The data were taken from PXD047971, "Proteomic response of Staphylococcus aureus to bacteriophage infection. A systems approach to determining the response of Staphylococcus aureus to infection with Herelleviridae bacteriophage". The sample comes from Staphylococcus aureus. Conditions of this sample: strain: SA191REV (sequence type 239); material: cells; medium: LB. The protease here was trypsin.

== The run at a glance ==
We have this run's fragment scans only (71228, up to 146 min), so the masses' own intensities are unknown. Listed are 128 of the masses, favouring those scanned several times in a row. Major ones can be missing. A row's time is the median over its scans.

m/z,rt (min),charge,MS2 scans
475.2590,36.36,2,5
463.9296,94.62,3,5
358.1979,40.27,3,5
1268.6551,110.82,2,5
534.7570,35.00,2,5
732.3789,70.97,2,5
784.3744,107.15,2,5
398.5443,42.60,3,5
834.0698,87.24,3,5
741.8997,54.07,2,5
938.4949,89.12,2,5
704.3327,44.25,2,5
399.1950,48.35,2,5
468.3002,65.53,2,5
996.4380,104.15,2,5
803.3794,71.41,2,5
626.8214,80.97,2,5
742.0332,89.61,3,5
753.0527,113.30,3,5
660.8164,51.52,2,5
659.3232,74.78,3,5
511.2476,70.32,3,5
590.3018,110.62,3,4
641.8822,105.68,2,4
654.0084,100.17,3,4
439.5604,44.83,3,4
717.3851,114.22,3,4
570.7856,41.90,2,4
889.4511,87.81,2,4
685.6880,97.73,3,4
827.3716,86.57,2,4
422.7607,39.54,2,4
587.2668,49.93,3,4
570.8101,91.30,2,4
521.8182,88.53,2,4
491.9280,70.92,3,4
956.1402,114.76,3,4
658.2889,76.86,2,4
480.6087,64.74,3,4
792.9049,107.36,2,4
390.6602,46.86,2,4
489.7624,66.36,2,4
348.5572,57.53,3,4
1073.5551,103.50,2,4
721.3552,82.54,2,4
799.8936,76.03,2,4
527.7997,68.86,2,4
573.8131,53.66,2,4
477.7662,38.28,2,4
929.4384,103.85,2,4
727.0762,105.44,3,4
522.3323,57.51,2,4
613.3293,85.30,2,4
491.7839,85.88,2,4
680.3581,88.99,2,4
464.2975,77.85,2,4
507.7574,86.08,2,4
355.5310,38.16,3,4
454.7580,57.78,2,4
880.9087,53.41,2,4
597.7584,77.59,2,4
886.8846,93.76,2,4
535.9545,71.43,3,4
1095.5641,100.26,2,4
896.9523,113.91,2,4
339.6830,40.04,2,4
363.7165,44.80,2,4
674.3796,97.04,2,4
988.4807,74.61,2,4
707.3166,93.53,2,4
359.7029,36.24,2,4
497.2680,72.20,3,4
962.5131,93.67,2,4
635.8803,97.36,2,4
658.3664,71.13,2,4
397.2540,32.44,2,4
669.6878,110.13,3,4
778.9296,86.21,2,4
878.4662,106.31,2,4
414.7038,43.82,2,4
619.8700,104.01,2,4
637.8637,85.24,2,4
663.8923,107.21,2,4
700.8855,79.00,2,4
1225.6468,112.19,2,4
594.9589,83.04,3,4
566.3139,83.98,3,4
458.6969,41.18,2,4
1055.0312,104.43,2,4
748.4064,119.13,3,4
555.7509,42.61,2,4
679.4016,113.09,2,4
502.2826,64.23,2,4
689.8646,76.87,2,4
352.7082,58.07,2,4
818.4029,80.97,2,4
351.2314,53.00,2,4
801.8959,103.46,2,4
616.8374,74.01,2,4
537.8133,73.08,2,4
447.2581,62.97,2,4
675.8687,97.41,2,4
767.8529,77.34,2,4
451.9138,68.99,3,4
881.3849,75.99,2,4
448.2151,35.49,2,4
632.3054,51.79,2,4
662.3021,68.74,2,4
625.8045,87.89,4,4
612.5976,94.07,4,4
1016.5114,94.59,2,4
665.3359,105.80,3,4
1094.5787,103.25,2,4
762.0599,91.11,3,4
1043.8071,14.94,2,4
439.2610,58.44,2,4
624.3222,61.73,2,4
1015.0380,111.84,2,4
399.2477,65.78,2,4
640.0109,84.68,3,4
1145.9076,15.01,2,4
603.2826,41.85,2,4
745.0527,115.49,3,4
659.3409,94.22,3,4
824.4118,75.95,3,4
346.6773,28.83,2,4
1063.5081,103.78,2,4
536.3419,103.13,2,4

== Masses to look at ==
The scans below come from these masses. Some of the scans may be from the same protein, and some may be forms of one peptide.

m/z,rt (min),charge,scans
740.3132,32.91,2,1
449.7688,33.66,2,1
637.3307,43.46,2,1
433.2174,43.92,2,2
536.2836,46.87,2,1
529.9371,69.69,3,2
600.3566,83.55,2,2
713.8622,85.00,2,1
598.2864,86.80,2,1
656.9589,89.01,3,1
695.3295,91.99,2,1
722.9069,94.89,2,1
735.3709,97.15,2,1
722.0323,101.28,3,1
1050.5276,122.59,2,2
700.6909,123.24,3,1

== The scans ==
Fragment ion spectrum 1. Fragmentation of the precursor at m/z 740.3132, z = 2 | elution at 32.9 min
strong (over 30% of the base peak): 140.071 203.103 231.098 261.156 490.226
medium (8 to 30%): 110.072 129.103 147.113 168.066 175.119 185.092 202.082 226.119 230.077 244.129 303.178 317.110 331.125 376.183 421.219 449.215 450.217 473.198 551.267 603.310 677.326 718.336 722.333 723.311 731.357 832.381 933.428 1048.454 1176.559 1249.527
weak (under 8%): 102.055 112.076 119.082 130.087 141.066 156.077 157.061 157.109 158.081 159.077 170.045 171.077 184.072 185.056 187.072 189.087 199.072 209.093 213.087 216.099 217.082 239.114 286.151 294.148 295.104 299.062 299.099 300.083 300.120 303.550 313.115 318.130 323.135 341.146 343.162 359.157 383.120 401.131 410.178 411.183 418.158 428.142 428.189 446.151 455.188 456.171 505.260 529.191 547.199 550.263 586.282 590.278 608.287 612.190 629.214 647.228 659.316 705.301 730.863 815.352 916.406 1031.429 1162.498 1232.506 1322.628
Ion assignments: 102.055 (imm. E), 129.103 (y(1)-H2O), 130.087 (y(1)-NH3), 147.113 (y(1)), 184.072 (int. SN-H2O), 189.087 (int. ES-CO), 199.072 (int. ES-H2O), 202.082 (int. SN), 203.103 (a(2)), 213.087 (b(2)-H2O), 216.099 (int. TN), 217.082 (int. ES), 230.077 (int. ND), 231.098 (b(2)), 244.129 (y(2)-NH3), 261.156 (y(2)), 299.099 (int. SND-H2O), 300.120 (b(3)-H2O), 313.115 (int. ESN-H2O), 317.110 (int. SND), 318.130 (b(3)), 331.125 (int. ESN), 343.162 (int. NDL), 359.157 (y(3)-NH3), 376.183 (y(3)), 418.158 (int. SNDT), 446.151 (int. ESND), 473.198 (y(4)-NH3), 490.226 (y(4)), 529.191 (b(5)-H2O), 547.199 (b(5)), 586.282 (y(5)-NH3), 603.310 (y(5)), 718.336 (y(6)), 815.352 (y(7)-NH3), 832.381 (y(7)), 916.406 (y(8)-NH3), 933.428 (y(8)), 1031.429 (y(9)-NH3), 1048.454 (y(9)), 1162.498 (y(10)), 1232.506 (y(11)-NH3), 1249.527 (y(11))
Interpretation: TESNDTNDLNDNK [0.99]
Protein: Replication initiator protein A (LB359_13505, A0AAW4YAB3)

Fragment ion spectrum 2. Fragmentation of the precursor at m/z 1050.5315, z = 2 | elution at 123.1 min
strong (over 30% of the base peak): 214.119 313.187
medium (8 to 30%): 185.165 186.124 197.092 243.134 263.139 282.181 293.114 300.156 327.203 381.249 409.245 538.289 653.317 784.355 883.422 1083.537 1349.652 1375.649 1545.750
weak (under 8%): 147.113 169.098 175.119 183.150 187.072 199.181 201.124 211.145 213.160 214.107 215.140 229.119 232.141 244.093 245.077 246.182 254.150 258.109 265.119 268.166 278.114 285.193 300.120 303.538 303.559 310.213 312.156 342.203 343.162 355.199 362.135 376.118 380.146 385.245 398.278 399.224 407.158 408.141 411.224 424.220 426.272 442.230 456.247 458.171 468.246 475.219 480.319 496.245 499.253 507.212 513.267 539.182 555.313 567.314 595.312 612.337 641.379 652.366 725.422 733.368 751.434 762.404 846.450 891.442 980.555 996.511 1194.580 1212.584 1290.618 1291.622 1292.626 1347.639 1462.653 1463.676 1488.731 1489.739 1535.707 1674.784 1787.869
Ion assignments: 147.113 (y(1)), 185.165 (int. VI-CO), 186.124 (a(2)), 187.072 (int. EG), 197.092 (b(2)-NH3), 201.124 (int. SL), 213.160 (int. VI), 214.119 (b(2)), 215.140 (int. IE-CO), 243.134 (int. IE), 245.077 (int. DE), 246.182 (y(2)), 263.139 (int. YV), 265.119 (int. YE-CO), 285.193 (a(3)), 293.114 (int. YE), 300.156 (int. IEG), 313.187 (b(3)), 327.203 (int. NVI), 342.203 (int. VIE), 362.135 (int. YES-H2O), 376.118 (int. MDE), 380.146 (int. YES), 398.278 (a(4)), 399.224 (int. VIEG), 408.141 (int. DEY), 409.245 (y(3)), 426.272 (b(4)), 456.247 (int. NVIE), 507.212 (int. DEYV), 538.289 (y(4)), 539.182 (int. MDEY), 555.313 (b(5)), 595.312 (b(6)-NH3), 612.337 (b(6)), 653.317 (y(5)), 725.422 (b(7)), 784.355 (y(6)), 883.422 (y(7)), 996.511 (y(8)), 1083.537 (y(9)), 1194.580 (y(10)-H2O), 1212.584 (y(10)), 1375.649 (y(11)), 1488.731 (y(12)), 1489.739 (y(12) M+1), 1545.750 (y(13)), 1674.784 (y(14)), 1787.869 (y(15))
Interpretation: VNVIEGIYESLVMDEYVK [0.99]
Protein: Uncharacterized protein (D7S40_08705, A0A641A778)

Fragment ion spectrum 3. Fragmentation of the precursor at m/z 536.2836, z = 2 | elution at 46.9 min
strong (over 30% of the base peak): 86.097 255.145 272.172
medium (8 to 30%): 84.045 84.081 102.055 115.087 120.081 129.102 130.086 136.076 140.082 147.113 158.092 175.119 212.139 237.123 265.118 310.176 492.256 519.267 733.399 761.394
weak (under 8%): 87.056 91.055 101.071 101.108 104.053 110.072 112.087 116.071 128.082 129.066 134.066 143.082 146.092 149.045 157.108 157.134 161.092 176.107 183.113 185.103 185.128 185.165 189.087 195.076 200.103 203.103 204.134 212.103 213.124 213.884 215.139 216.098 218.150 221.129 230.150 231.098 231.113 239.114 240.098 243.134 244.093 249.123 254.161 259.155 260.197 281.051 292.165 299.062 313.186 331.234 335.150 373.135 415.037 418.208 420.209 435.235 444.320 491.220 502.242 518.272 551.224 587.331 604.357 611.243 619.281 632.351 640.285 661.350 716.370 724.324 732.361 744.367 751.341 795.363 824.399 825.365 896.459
Ion assignments: 84.045 (imm. E-H2O), 84.081 (imm. K-NH3), 86.097 (imm. L/I), 87.056 (imm. N), 101.108 (imm. K), 102.055 (imm. E), 112.087 (imm. R-NH3), 120.081 (imm. F), 129.102 (y(1)-H2O), 130.086 (y(1)-NH3), 136.076 (imm. Y), 147.113 (y(1)), 292.165 (y(2)-H2O), 310.176 (y(2)), 502.242 (b(4)-NH3), 519.267 (b(4)), 604.357 (a(5)), 632.351 (b(5)), 733.399 (a(6)), 744.367 (b(6)-NH3), 761.394 (b(6)), 896.459 (y(7)-H2O)
Interpretation: RFTNLEYK selected as M+1 [0.90]
Protein: Uncharacterized protein (D7S40_08705, A0A641A778)

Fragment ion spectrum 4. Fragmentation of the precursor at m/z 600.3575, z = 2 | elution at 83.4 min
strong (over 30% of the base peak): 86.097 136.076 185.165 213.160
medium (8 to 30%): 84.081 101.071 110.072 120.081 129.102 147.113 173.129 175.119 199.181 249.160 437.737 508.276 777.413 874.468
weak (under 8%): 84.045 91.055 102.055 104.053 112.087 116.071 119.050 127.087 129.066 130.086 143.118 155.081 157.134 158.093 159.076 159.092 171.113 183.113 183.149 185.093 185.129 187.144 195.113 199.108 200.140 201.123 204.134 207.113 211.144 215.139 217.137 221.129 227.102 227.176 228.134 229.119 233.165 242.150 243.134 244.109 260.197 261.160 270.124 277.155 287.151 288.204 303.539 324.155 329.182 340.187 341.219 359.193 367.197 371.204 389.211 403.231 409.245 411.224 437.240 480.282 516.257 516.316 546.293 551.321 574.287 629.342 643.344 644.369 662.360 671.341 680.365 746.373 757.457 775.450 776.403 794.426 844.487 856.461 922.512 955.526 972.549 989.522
Ion assignments: 84.045 (imm. Q-NH3), 86.097 (imm. L/I), 101.071 (imm. Q), 112.087 (imm. R-NH3), 158.093 (y(1)-NH3), 175.119 (y(1)), 199.181 (a(2)), 227.176 (b(2)), 403.231 (y(3)), 516.316 (y(4)), 644.369 (y(5)), 757.457 (y(6)), 844.487 (y(7)), 955.526 (y(8)-NH3), 972.549 (y(8))
Interpretation: ILQSLQLLDR selected as M+1 [0.60] or ILQ(+0.98)SLQLLDR [0.05] or something unlisted [0.35]
Deamidation and a 13C precursor both add about 1 Da.
Protein: Transcriptional regulatory protein HptR (hptR, Q99X00), if the peptide is right

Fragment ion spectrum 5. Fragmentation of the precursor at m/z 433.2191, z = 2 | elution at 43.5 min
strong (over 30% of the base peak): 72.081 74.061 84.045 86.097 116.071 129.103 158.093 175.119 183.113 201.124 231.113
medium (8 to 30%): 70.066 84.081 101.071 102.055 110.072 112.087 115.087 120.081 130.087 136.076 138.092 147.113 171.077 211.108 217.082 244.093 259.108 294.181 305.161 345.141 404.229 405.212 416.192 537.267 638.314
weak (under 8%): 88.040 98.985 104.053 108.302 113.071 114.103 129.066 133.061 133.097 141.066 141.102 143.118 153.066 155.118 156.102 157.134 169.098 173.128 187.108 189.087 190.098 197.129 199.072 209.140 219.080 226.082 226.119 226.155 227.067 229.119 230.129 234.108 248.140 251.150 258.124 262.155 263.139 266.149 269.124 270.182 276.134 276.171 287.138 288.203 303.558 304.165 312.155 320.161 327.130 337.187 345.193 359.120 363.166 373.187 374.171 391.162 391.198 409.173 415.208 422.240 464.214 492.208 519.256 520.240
Ion assignments: none made
Interpretation: no peptide assigned

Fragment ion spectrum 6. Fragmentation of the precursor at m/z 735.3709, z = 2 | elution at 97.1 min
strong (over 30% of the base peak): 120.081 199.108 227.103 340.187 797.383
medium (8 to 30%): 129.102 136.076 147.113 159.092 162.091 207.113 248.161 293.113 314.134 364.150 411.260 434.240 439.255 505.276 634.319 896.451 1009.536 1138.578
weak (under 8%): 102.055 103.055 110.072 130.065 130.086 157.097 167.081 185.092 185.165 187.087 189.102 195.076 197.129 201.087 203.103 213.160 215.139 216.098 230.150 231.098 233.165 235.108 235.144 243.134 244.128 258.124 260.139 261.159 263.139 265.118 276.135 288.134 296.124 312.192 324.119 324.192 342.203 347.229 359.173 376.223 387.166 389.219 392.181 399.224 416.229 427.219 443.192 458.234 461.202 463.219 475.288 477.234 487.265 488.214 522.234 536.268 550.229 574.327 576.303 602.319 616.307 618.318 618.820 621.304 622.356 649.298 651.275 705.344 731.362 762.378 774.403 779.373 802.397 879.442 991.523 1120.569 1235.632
Ion assignments: 102.055 (imm. E), 120.081 (imm. F), 129.102 (y(1)-H2O), 130.086 (y(1)-NH3), 136.076 (imm. Y), 147.113 (y(1)), 157.097 (int. SP-CO), 159.092 (imm. W), 167.081 (int. SP-H2O), 185.092 (int. SP), 185.165 (int. LV-CO), 199.108 (int. PE-CO), 201.087 (int. EA), 207.113 (a(2)), 213.160 (int. LV), 215.139 (int. EL-CO), 227.103 (int. PE), 230.150 (y(2)-H2O), 235.108 (b(2)), 235.144 (int. VY-CO), 243.134 (int. EL), 248.161 (y(2)), 258.124 (int. AW), 260.139 (int. WT-CO), 263.139 (int. VY), 265.118 (int. YE-CO), 288.134 (int. WT), 293.113 (int. YE), 296.124 (int. SPE-H2O), 314.134 (int. SPE), 324.192 (int. ELV-H2O), 340.187 (int. PEL), 342.203 (int. ELV), 359.173 (int. AWT), 364.150 (int. YEA), 376.223 (int. LVY), 387.166 (int. EAW), 392.181 (int. VYE), 416.229 (y(3)-H2O), 427.219 (int. SPEL), 434.240 (y(3)), 439.255 (int. PELV), 443.192 (b(4)-H2O), 461.202 (b(4)), 463.219 (int. VYEA), 487.265 (y(4)-H2O), 488.214 (int. EAWT), 505.276 (y(4)), 550.229 (int. YEAW), 602.319 (int. PELVY), 616.307 (y(5)-H2O), 618.318 (y(10)++), 618.820 (y(10)++ M+1), 634.319 (y(5)), 731.362 (int. PELVYE), 779.373 (y(6)-H2O), 797.383 (y(6)), 896.451 (y(7)), 991.523 (y(8)-H2O), 1009.536 (y(8)), 1120.569 (y(9)-H2O), 1138.578 (y(9)), 1235.632 (y(10))
Interpretation: FSPELVYEAWTK [0.99]
Protein: Uncharacterized protein (D7S40_08705, A0A641A778)

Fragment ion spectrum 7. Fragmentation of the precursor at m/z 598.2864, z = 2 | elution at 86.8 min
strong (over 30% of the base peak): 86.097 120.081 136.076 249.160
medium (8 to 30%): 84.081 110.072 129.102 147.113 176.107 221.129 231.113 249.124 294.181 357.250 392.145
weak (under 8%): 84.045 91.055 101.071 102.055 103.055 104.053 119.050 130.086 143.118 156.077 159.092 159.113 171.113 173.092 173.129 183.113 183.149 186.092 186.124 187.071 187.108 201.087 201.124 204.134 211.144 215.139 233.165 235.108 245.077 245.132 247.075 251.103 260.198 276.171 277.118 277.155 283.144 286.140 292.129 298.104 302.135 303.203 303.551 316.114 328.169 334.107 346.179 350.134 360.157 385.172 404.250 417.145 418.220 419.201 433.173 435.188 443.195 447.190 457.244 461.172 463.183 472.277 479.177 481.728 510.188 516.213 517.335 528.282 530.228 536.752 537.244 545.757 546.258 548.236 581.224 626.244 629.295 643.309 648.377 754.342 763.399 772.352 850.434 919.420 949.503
Ion assignments: 84.045 (imm. E-H2O), 84.081 (imm. K-NH3), 86.097 (imm. L/I), 102.055 (imm. E), 120.081 (imm. F), 129.102 (y(1)-H2O), 130.086 (y(1)-NH3), 136.076 (imm. Y), 147.113 (y(1)), 187.071 (int. DA), 235.108 (int. AY), 245.077 (int. ED), 249.124 (int. FE-CO), 249.160 (a(2)), 276.171 (y(2)-H2O), 277.118 (int. FE), 277.155 (b(2)), 294.181 (y(2)), 298.104 (int. EDA-H2O), 316.114 (int. EDA), 350.134 (int. DAY), 392.145 (int. FED), 457.244 (y(3)), 463.183 (int. FEDA), 479.177 (int. EDAY), 528.282 (y(4)), 643.309 (y(5)), 754.342 (y(6)-H2O), 772.352 (y(6)), 919.420 (y(7))
Interpretation: YLFEDAYFK [0.99]
Protein: Replication initiator protein A (LB359_13505, A0AAW4YAB3)

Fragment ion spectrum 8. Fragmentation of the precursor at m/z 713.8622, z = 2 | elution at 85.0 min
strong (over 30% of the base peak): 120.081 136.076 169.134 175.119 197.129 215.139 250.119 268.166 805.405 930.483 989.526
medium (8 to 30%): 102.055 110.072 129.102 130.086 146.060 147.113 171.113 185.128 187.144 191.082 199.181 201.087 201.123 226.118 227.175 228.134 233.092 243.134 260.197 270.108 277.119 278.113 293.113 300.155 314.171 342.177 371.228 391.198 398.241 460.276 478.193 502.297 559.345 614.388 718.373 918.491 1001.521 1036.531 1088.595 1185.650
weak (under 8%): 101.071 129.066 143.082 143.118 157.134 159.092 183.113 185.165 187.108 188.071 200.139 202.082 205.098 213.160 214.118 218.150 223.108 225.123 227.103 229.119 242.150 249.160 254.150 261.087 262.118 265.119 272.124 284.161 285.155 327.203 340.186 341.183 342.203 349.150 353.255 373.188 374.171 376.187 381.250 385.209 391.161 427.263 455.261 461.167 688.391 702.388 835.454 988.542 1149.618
Ion assignments: 102.055 (imm. E), 120.081 (imm. F), 129.102 (y(1)-H2O), 130.086 (y(1)-NH3), 136.076 (imm. Y), 147.113 (y(1)), 250.119 (a(2)), 260.197 (y(2)), 261.087 (b(2)-NH3), 278.113 (b(2)), 300.155 (int. EVA), 349.150 (int. SNF), 371.228 (y(3)-H2O), 373.188 (b(3)-H2O), 374.171 (b(3)-NH3), 376.187 (int. FEV), 391.161 (int. NFE), 391.198 (b(3)), 460.276 (y(4)), 478.193 (int. SNFE), 559.345 (y(5)), 688.391 (y(6)), 835.454 (y(7)), 1036.531 (y(9)), 1149.618 (y(10))
Interpretation: NYLSNFEVAEIK [0.99]
Protein: Replication initiator protein A (LB359_13505, A0AAW4YAB3)
Probable co-eluting peptide: AELLAPMSAIAGQR, charge 2, m/z 714.39; its peaks: 175.119 (y(1)), 201.087 (b(2)), 314.171 (b(3)), 702.388 (y(7)), 930.483 (y(9)), 1001.521 (y(10))

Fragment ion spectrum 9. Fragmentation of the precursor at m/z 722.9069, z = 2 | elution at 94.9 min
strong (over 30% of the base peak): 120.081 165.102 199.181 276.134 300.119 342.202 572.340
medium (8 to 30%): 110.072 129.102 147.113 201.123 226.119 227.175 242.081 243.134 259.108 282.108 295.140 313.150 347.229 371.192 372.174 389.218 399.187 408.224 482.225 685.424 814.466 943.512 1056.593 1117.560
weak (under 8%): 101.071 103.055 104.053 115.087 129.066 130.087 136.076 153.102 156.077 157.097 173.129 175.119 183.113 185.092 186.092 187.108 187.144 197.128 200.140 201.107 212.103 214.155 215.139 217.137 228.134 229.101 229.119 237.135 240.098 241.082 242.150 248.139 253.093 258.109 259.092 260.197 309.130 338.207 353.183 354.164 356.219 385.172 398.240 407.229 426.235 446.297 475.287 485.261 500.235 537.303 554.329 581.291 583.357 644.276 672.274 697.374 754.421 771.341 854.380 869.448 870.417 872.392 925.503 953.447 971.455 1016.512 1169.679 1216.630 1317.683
Ion assignments: 101.071 (imm. Q), 120.081 (imm. F), 129.102 (y(1)-H2O), 130.087 (y(1)-NH3), 147.113 (y(1)), 248.139 (a(2)), 259.108 (b(2)-NH3), 260.197 (y(2)), 276.134 (b(2)), 295.140 (int. PQS-H2O), 313.150 (int. PQS), 338.207 (int. LLE-H2O), 347.229 (y(3)), 354.164 (int. LEE-H2O), 356.219 (int. LLE), 372.174 (int. LEE), 389.218 (b(3)), 426.235 (int. LPQS), 475.287 (y(4)), 485.261 (int. LLEE), 554.329 (y(5)-H2O), 572.340 (y(5)), 685.424 (y(6)), 814.466 (y(7)), 925.503 (y(8)-H2O), 943.512 (y(8)), 1056.593 (y(9)), 1169.679 (y(10))
Interpretation: FQLLEELPQSIK [0.99]
Protein: Replication initiator protein A (LB359_13505, A0AAW4YAB3)

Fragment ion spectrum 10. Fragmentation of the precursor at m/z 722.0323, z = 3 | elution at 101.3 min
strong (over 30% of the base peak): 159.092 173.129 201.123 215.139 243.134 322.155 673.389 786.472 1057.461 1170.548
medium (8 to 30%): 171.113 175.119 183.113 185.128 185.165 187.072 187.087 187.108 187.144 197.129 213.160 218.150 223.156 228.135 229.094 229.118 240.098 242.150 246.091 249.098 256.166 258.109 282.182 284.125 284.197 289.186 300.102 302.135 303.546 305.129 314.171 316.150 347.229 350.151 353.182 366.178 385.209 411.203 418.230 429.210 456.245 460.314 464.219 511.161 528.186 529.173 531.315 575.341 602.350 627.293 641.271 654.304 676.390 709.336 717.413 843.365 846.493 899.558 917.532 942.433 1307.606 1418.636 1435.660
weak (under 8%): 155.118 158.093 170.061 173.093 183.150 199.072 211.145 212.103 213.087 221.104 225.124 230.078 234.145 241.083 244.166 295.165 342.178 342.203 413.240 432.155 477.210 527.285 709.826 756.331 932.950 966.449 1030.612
Ion assignments: 158.093 (y(1)-NH3), 173.129 (a(2)), 175.119 (y(1)), 183.113 (b(2)-H2O), 201.123 (b(2)), 282.182 (b(3)-H2O), 284.125 (int. VSD-H2O), 302.135 (int. VSD), 316.150 (int. SDL), 342.203 (int. DLI), 366.178 (int. HID), 627.293 (y(5)), 654.304 (y(11)++), 709.336 (y(12)-H2O++), 709.826 (y(12)-NH3++), 756.331 (y(6)), 843.365 (y(7)), 942.433 (y(8)), 1057.461 (y(9)), 1170.548 (y(10)), 1307.606 (y(11)), 1418.636 (y(12)-NH3), 1435.660 (y(12))
Interpretation: VTVSDLIQHIDVSESYAMR selected as M+1 [0.99]
Protein: Transcriptional regulatory protein HptR (hptR, Q99X00)

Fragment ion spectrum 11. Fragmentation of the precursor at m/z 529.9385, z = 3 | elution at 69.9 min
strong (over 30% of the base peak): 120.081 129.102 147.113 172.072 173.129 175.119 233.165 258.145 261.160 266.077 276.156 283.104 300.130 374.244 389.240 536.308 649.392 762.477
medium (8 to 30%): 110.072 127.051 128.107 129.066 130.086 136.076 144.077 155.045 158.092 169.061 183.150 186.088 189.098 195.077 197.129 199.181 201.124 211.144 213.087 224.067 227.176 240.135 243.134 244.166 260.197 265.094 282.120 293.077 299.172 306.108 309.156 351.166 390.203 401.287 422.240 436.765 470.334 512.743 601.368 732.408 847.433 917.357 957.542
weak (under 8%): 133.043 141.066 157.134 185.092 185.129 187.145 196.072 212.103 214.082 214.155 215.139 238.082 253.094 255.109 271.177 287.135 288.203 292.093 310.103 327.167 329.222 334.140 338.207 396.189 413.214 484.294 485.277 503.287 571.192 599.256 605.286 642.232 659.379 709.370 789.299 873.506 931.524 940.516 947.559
Ion assignments: 110.072 (imm. H), 120.081 (imm. F), 129.102 (y(1)-H2O), 130.086 (y(1)-NH3), 133.043 (imm. C(cam)), 147.113 (y(1)), 173.129 (a(2)), 187.145 (y(3)++), 201.124 (b(2)), 244.166 (a(3)), 260.197 (y(2)), 470.334 (y(4)), 599.256 (b(11)-NH3++), 931.524 (y(8))
Interpretation: SLASC(+57.02)HDAFQPLLK selected as M+1 [0.75] or something unlisted [0.25]
Protein: Transcriptional regulatory protein HptR (hptR, Q99X00), if the peptide is right

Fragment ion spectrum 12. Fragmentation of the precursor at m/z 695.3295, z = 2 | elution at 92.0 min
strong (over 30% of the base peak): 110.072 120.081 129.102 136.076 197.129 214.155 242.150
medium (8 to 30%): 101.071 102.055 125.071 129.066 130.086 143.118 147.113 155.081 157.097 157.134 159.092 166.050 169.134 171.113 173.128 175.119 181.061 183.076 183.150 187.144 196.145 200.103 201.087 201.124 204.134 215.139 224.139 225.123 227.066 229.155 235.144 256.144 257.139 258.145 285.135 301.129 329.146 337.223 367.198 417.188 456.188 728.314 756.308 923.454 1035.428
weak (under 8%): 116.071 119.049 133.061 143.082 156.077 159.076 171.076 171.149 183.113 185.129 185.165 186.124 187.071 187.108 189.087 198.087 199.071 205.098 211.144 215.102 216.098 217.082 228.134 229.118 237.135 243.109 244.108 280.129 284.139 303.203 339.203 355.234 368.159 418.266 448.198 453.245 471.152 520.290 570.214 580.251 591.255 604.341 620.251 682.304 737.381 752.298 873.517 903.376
Ion assignments: 101.071 (a(1)), 110.072 (imm. H), 120.081 (imm. F), 133.061 (y(1)), 136.076 (imm. Y), 159.092 (imm. W), 214.155 (a(2)), 224.139 (b(2)-H2O), 225.123 (b(2)-NH3), 242.150 (b(2)), 280.129 (y(2)), 337.223 (b(3)-H2O), 355.234 (b(3)), 417.188 (y(3)), 448.198 (int. YHF), 456.188 (int. PWGD), 580.251 (y(4)), 752.298 (y(6)), 756.308 (int. PWGDYH), 1035.428 (y(8))
Interpretation: QIIPWGDYHFN [0.80] or something unlisted [0.20]
Protein: Transcriptional regulatory protein HptR (hptR, Q99X00), if the peptide is right

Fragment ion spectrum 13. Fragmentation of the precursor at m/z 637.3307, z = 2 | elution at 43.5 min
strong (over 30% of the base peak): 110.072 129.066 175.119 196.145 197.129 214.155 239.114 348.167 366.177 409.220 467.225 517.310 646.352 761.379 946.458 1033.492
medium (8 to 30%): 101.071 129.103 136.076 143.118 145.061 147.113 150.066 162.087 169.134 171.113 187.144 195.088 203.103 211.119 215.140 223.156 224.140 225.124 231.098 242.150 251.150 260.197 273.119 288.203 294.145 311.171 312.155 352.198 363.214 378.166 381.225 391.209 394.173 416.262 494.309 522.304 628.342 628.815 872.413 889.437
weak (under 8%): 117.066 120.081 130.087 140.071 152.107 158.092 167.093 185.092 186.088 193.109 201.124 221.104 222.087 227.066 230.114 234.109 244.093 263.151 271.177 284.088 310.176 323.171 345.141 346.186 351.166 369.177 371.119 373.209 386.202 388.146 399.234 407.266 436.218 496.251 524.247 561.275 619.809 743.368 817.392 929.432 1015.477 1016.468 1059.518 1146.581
Ion assignments: 101.071 (imm. Q), 158.092 (y(1)-NH3), 175.119 (y(1)), 187.144 (a(2)), 197.129 (b(2)-H2O), 215.140 (b(2)), 346.186 (y(3)), 561.275 (y(5)), 628.815 (precursor-NH3++), 817.392 (y(7)), 1059.518 (y(9))
Interpretation: TLLEQQSQNGR [0.90]
Protein: Transcriptional regulatory protein HptR (hptR, Q99X00)

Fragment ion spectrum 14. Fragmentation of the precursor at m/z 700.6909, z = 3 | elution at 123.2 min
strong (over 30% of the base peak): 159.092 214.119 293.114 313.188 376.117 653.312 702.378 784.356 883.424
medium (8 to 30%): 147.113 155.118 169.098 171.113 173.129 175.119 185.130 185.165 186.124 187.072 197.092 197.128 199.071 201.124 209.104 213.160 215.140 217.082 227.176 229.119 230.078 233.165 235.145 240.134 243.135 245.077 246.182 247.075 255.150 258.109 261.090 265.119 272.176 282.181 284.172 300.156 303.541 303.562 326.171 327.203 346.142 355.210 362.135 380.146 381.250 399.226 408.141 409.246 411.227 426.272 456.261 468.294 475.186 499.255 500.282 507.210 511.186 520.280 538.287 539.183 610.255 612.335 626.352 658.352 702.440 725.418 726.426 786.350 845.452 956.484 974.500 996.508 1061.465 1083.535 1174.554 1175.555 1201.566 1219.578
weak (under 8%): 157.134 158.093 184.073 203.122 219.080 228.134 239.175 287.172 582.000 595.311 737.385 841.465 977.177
The same neutral mass as scan 2, in a different charge state and at about the same time. Recurring here: that scan's y(2), y(3), y(4), y(5), y(6), y(7), y(8) and y(9).
Ion assignments: 147.113 (y(1)), 186.124 (a(2)), 197.092 (b(2)-NH3), 214.119 (b(2)), 246.182 (y(2)), 300.156 (int. IEG), 313.188 (b(3)), 327.203 (int. NVI), 346.142 (int. VMD), 362.135 (int. YES-H2O), 376.117 (int. MDE), 380.146 (int. YES), 399.226 (int. VIEG), 408.141 (int. DEY), 409.246 (y(3)), 426.272 (b(4)), 475.186 (int. VMDE), 507.210 (int. DEYV), 520.280 (y(4)-H2O), 538.287 (y(4)), 539.183 (int. MDEY), 595.311 (b(6)-NH3), 612.335 (b(6)), 653.312 (y(5)), 725.418 (b(7)), 784.356 (y(6)), 883.424 (y(7)), 996.508 (y(8)), 1083.535 (y(9))
Interpretation: VNVIEGIYESLVMDEYVK [0.99]
Protein: Uncharacterized protein (D7S40_08705, A0A641A778)

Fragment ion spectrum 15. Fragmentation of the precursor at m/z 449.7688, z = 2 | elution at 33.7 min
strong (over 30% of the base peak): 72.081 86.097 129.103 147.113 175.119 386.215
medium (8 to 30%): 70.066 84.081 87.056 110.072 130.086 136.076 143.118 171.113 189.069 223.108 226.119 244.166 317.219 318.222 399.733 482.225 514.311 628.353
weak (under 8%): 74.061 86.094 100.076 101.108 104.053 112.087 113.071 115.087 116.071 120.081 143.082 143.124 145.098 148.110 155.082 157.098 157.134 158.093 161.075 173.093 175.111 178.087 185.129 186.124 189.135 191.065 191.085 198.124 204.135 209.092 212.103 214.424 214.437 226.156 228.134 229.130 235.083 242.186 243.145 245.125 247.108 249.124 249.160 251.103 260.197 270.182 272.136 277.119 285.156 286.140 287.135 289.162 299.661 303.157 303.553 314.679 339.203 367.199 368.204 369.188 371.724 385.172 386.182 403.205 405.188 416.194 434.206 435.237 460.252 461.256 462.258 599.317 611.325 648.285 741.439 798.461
Ion assignments: 70.066 (imm. P), 72.081 (imm. V), 84.081 (imm. K-NH3), 86.097 (imm. L/I), 87.056 (imm. N), 101.108 (imm. K), 112.087 (imm. R-NH3), 129.103 (a(2)), 143.118 (int. GL-CO), 157.098 (b(2)), 158.093 (y(1)-NH3), 171.113 (int. GL), 175.119 (y(1)), 212.103 (int. PN), 226.156 (int. KP), 228.134 (int. LN), 242.186 (a(3)), 243.145 (int. NK), 270.182 (b(3)), 272.136 (y(2)-NH3), 285.156 (int. GLN), 289.162 (y(2)), 314.679 (y(5)++), 367.199 (b(4)-NH3), 368.204 (y(3)-H2O), 369.188 (y(3)-NH3), 386.215 (y(3)), 399.733 (y(7)++), 514.311 (y(4)), 611.325 (y(5)-NH3), 628.353 (y(5)), 741.439 (y(6)), 798.461 (y(7))
Interpretation: VGLNKPNR selected as M+1 [0.99]
Protein: Replication initiator protein A (LB359_13505, A0AAW4YAB3)

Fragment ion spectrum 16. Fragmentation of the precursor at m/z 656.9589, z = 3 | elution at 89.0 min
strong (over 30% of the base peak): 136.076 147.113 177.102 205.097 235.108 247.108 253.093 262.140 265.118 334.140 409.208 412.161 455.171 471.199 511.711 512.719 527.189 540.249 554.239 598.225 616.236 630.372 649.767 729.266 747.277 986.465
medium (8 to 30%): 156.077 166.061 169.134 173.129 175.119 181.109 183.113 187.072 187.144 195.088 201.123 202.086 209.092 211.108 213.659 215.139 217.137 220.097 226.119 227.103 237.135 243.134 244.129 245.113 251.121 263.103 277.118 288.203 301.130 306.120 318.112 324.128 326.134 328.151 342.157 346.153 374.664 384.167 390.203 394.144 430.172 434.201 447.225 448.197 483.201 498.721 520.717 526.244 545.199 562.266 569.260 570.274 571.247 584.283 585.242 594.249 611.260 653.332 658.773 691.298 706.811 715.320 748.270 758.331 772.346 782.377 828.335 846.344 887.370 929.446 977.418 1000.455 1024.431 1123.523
Ion assignments: 136.076 (imm. Y), 147.113 (y(1)), 177.102 (int. GF-CO), 187.072 (int. DA), 195.088 (int. HG), 205.097 (int. GF), 215.139 (int. EL-CO), 235.108 (int. FD-CO), 237.135 (int. VH), 243.134 (int. EL), 244.129 (y(2)-H2O), 245.113 (y(2)-NH3), 253.093 (int. HD), 262.140 (y(2)), 263.103 (int. FD), 265.118 (a(2)), 277.118 (int. FE), 301.130 (int. YH), 318.112 (int. DAM), 324.128 (int. HDA), 334.140 (int. GFE), 342.157 (int. HGF), 390.203 (int. FEL), 394.144 (int. MFD), 409.208 (y(3)), 412.161 (b(3)-H2O), 430.172 (b(3)), 447.225 (int. GFEL), 455.171 (int. HDAM), 471.199 (int. HGFE), 483.201 (b(8)-H2O++), 511.711 (b(9)-H2O++), 520.717 (b(9)++), 527.189 (b(4)-H2O), 540.249 (y(4)), 545.199 (b(4)), 562.266 (y(9)++), 585.242 (b(10)-H2O++), 594.249 (b(10)++), 598.225 (b(5)-H2O), 616.236 (b(5)), 649.767 (b(11)-H2O++), 653.332 (y(5)), 658.773 (b(11)++), 715.320 (b(12)++), 729.266 (b(6)-H2O), 747.277 (b(6)), 782.377 (y(6)), 828.335 (b(7)-H2O), 846.344 (b(7)), 929.446 (y(7)), 986.465 (y(8)), 1123.523 (y(9))
Interpretation: EYHDAMVHGFELMFDK [0.99]
Protein: Uncharacterized protein (D7S40_08705, A0A641A778)

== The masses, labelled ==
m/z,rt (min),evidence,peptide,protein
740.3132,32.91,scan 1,TESNDTNDLNDNK,Replication initiator protein A (A0AAW4YAB3)
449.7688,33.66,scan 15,VGLNKPNR selected as M+1,Replication initiator protein A (A0AAW4YAB3)
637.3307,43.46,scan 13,TLLEQQSQNGR,hptR
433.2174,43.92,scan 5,unknown,-
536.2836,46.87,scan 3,RFTNLEYK selected as M+1,Uncharacterized protein (A0A641A778)
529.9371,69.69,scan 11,SLASC(+57.02)HDAFQPLLK selected as M+1 (uncertain),"hptR, if the peptide is right"
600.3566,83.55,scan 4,ILQSLQLLDR selected as M+1 (uncertain),"hptR, if the peptide is right"
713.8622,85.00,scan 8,NYLSNFEVAEIK,Replication initiator protein A (A0AAW4YAB3)
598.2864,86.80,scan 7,YLFEDAYFK,Replication initiator protein A (A0AAW4YAB3)
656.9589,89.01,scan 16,EYHDAMVHGFELMFDK,Uncharacterized protein (A0A641A778)
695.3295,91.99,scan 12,QIIPWGDYHFN (uncertain),"hptR, if the peptide is right"
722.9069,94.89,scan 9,FQLLEELPQSIK,Replication initiator protein A (A0AAW4YAB3)
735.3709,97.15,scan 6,FSPELVYEAWTK,Uncharacterized protein (A0A641A778)
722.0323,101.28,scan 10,VTVSDLIQHIDVSESYAMR selected as M+1,hptR
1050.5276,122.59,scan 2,VNVIEGIYESLVMDEYVK,Uncharacterized protein (A0A641A778)
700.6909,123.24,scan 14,VNVIEGIYESLVMDEYVK,Uncharacterized protein (A0A641A778)

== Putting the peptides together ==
- Scans 1, 7, 8, 9 and 15: 5 peptides of Replication initiator protein A (LB359_13505, A0AAW4YAB3). These scans cover residues 23-31, 101-108, 149-161 and 186-209 of its 293 residues.
- Scans 2, 3, 6, 14 and 16: 4 peptides of Uncharacterized protein (D7S40_08705, A0A641A778). These scans cover residues 21-32, 71-88, 130-137 and 142-157 of its 168 residues.
- Scans 10 and 13: 2 peptides of Transcriptional regulatory protein HptR (hptR, Q99X00). These scans cover residues 120-130 and 167-185 of its 252 residues. Scans 4, 11 and 12 may belong here too.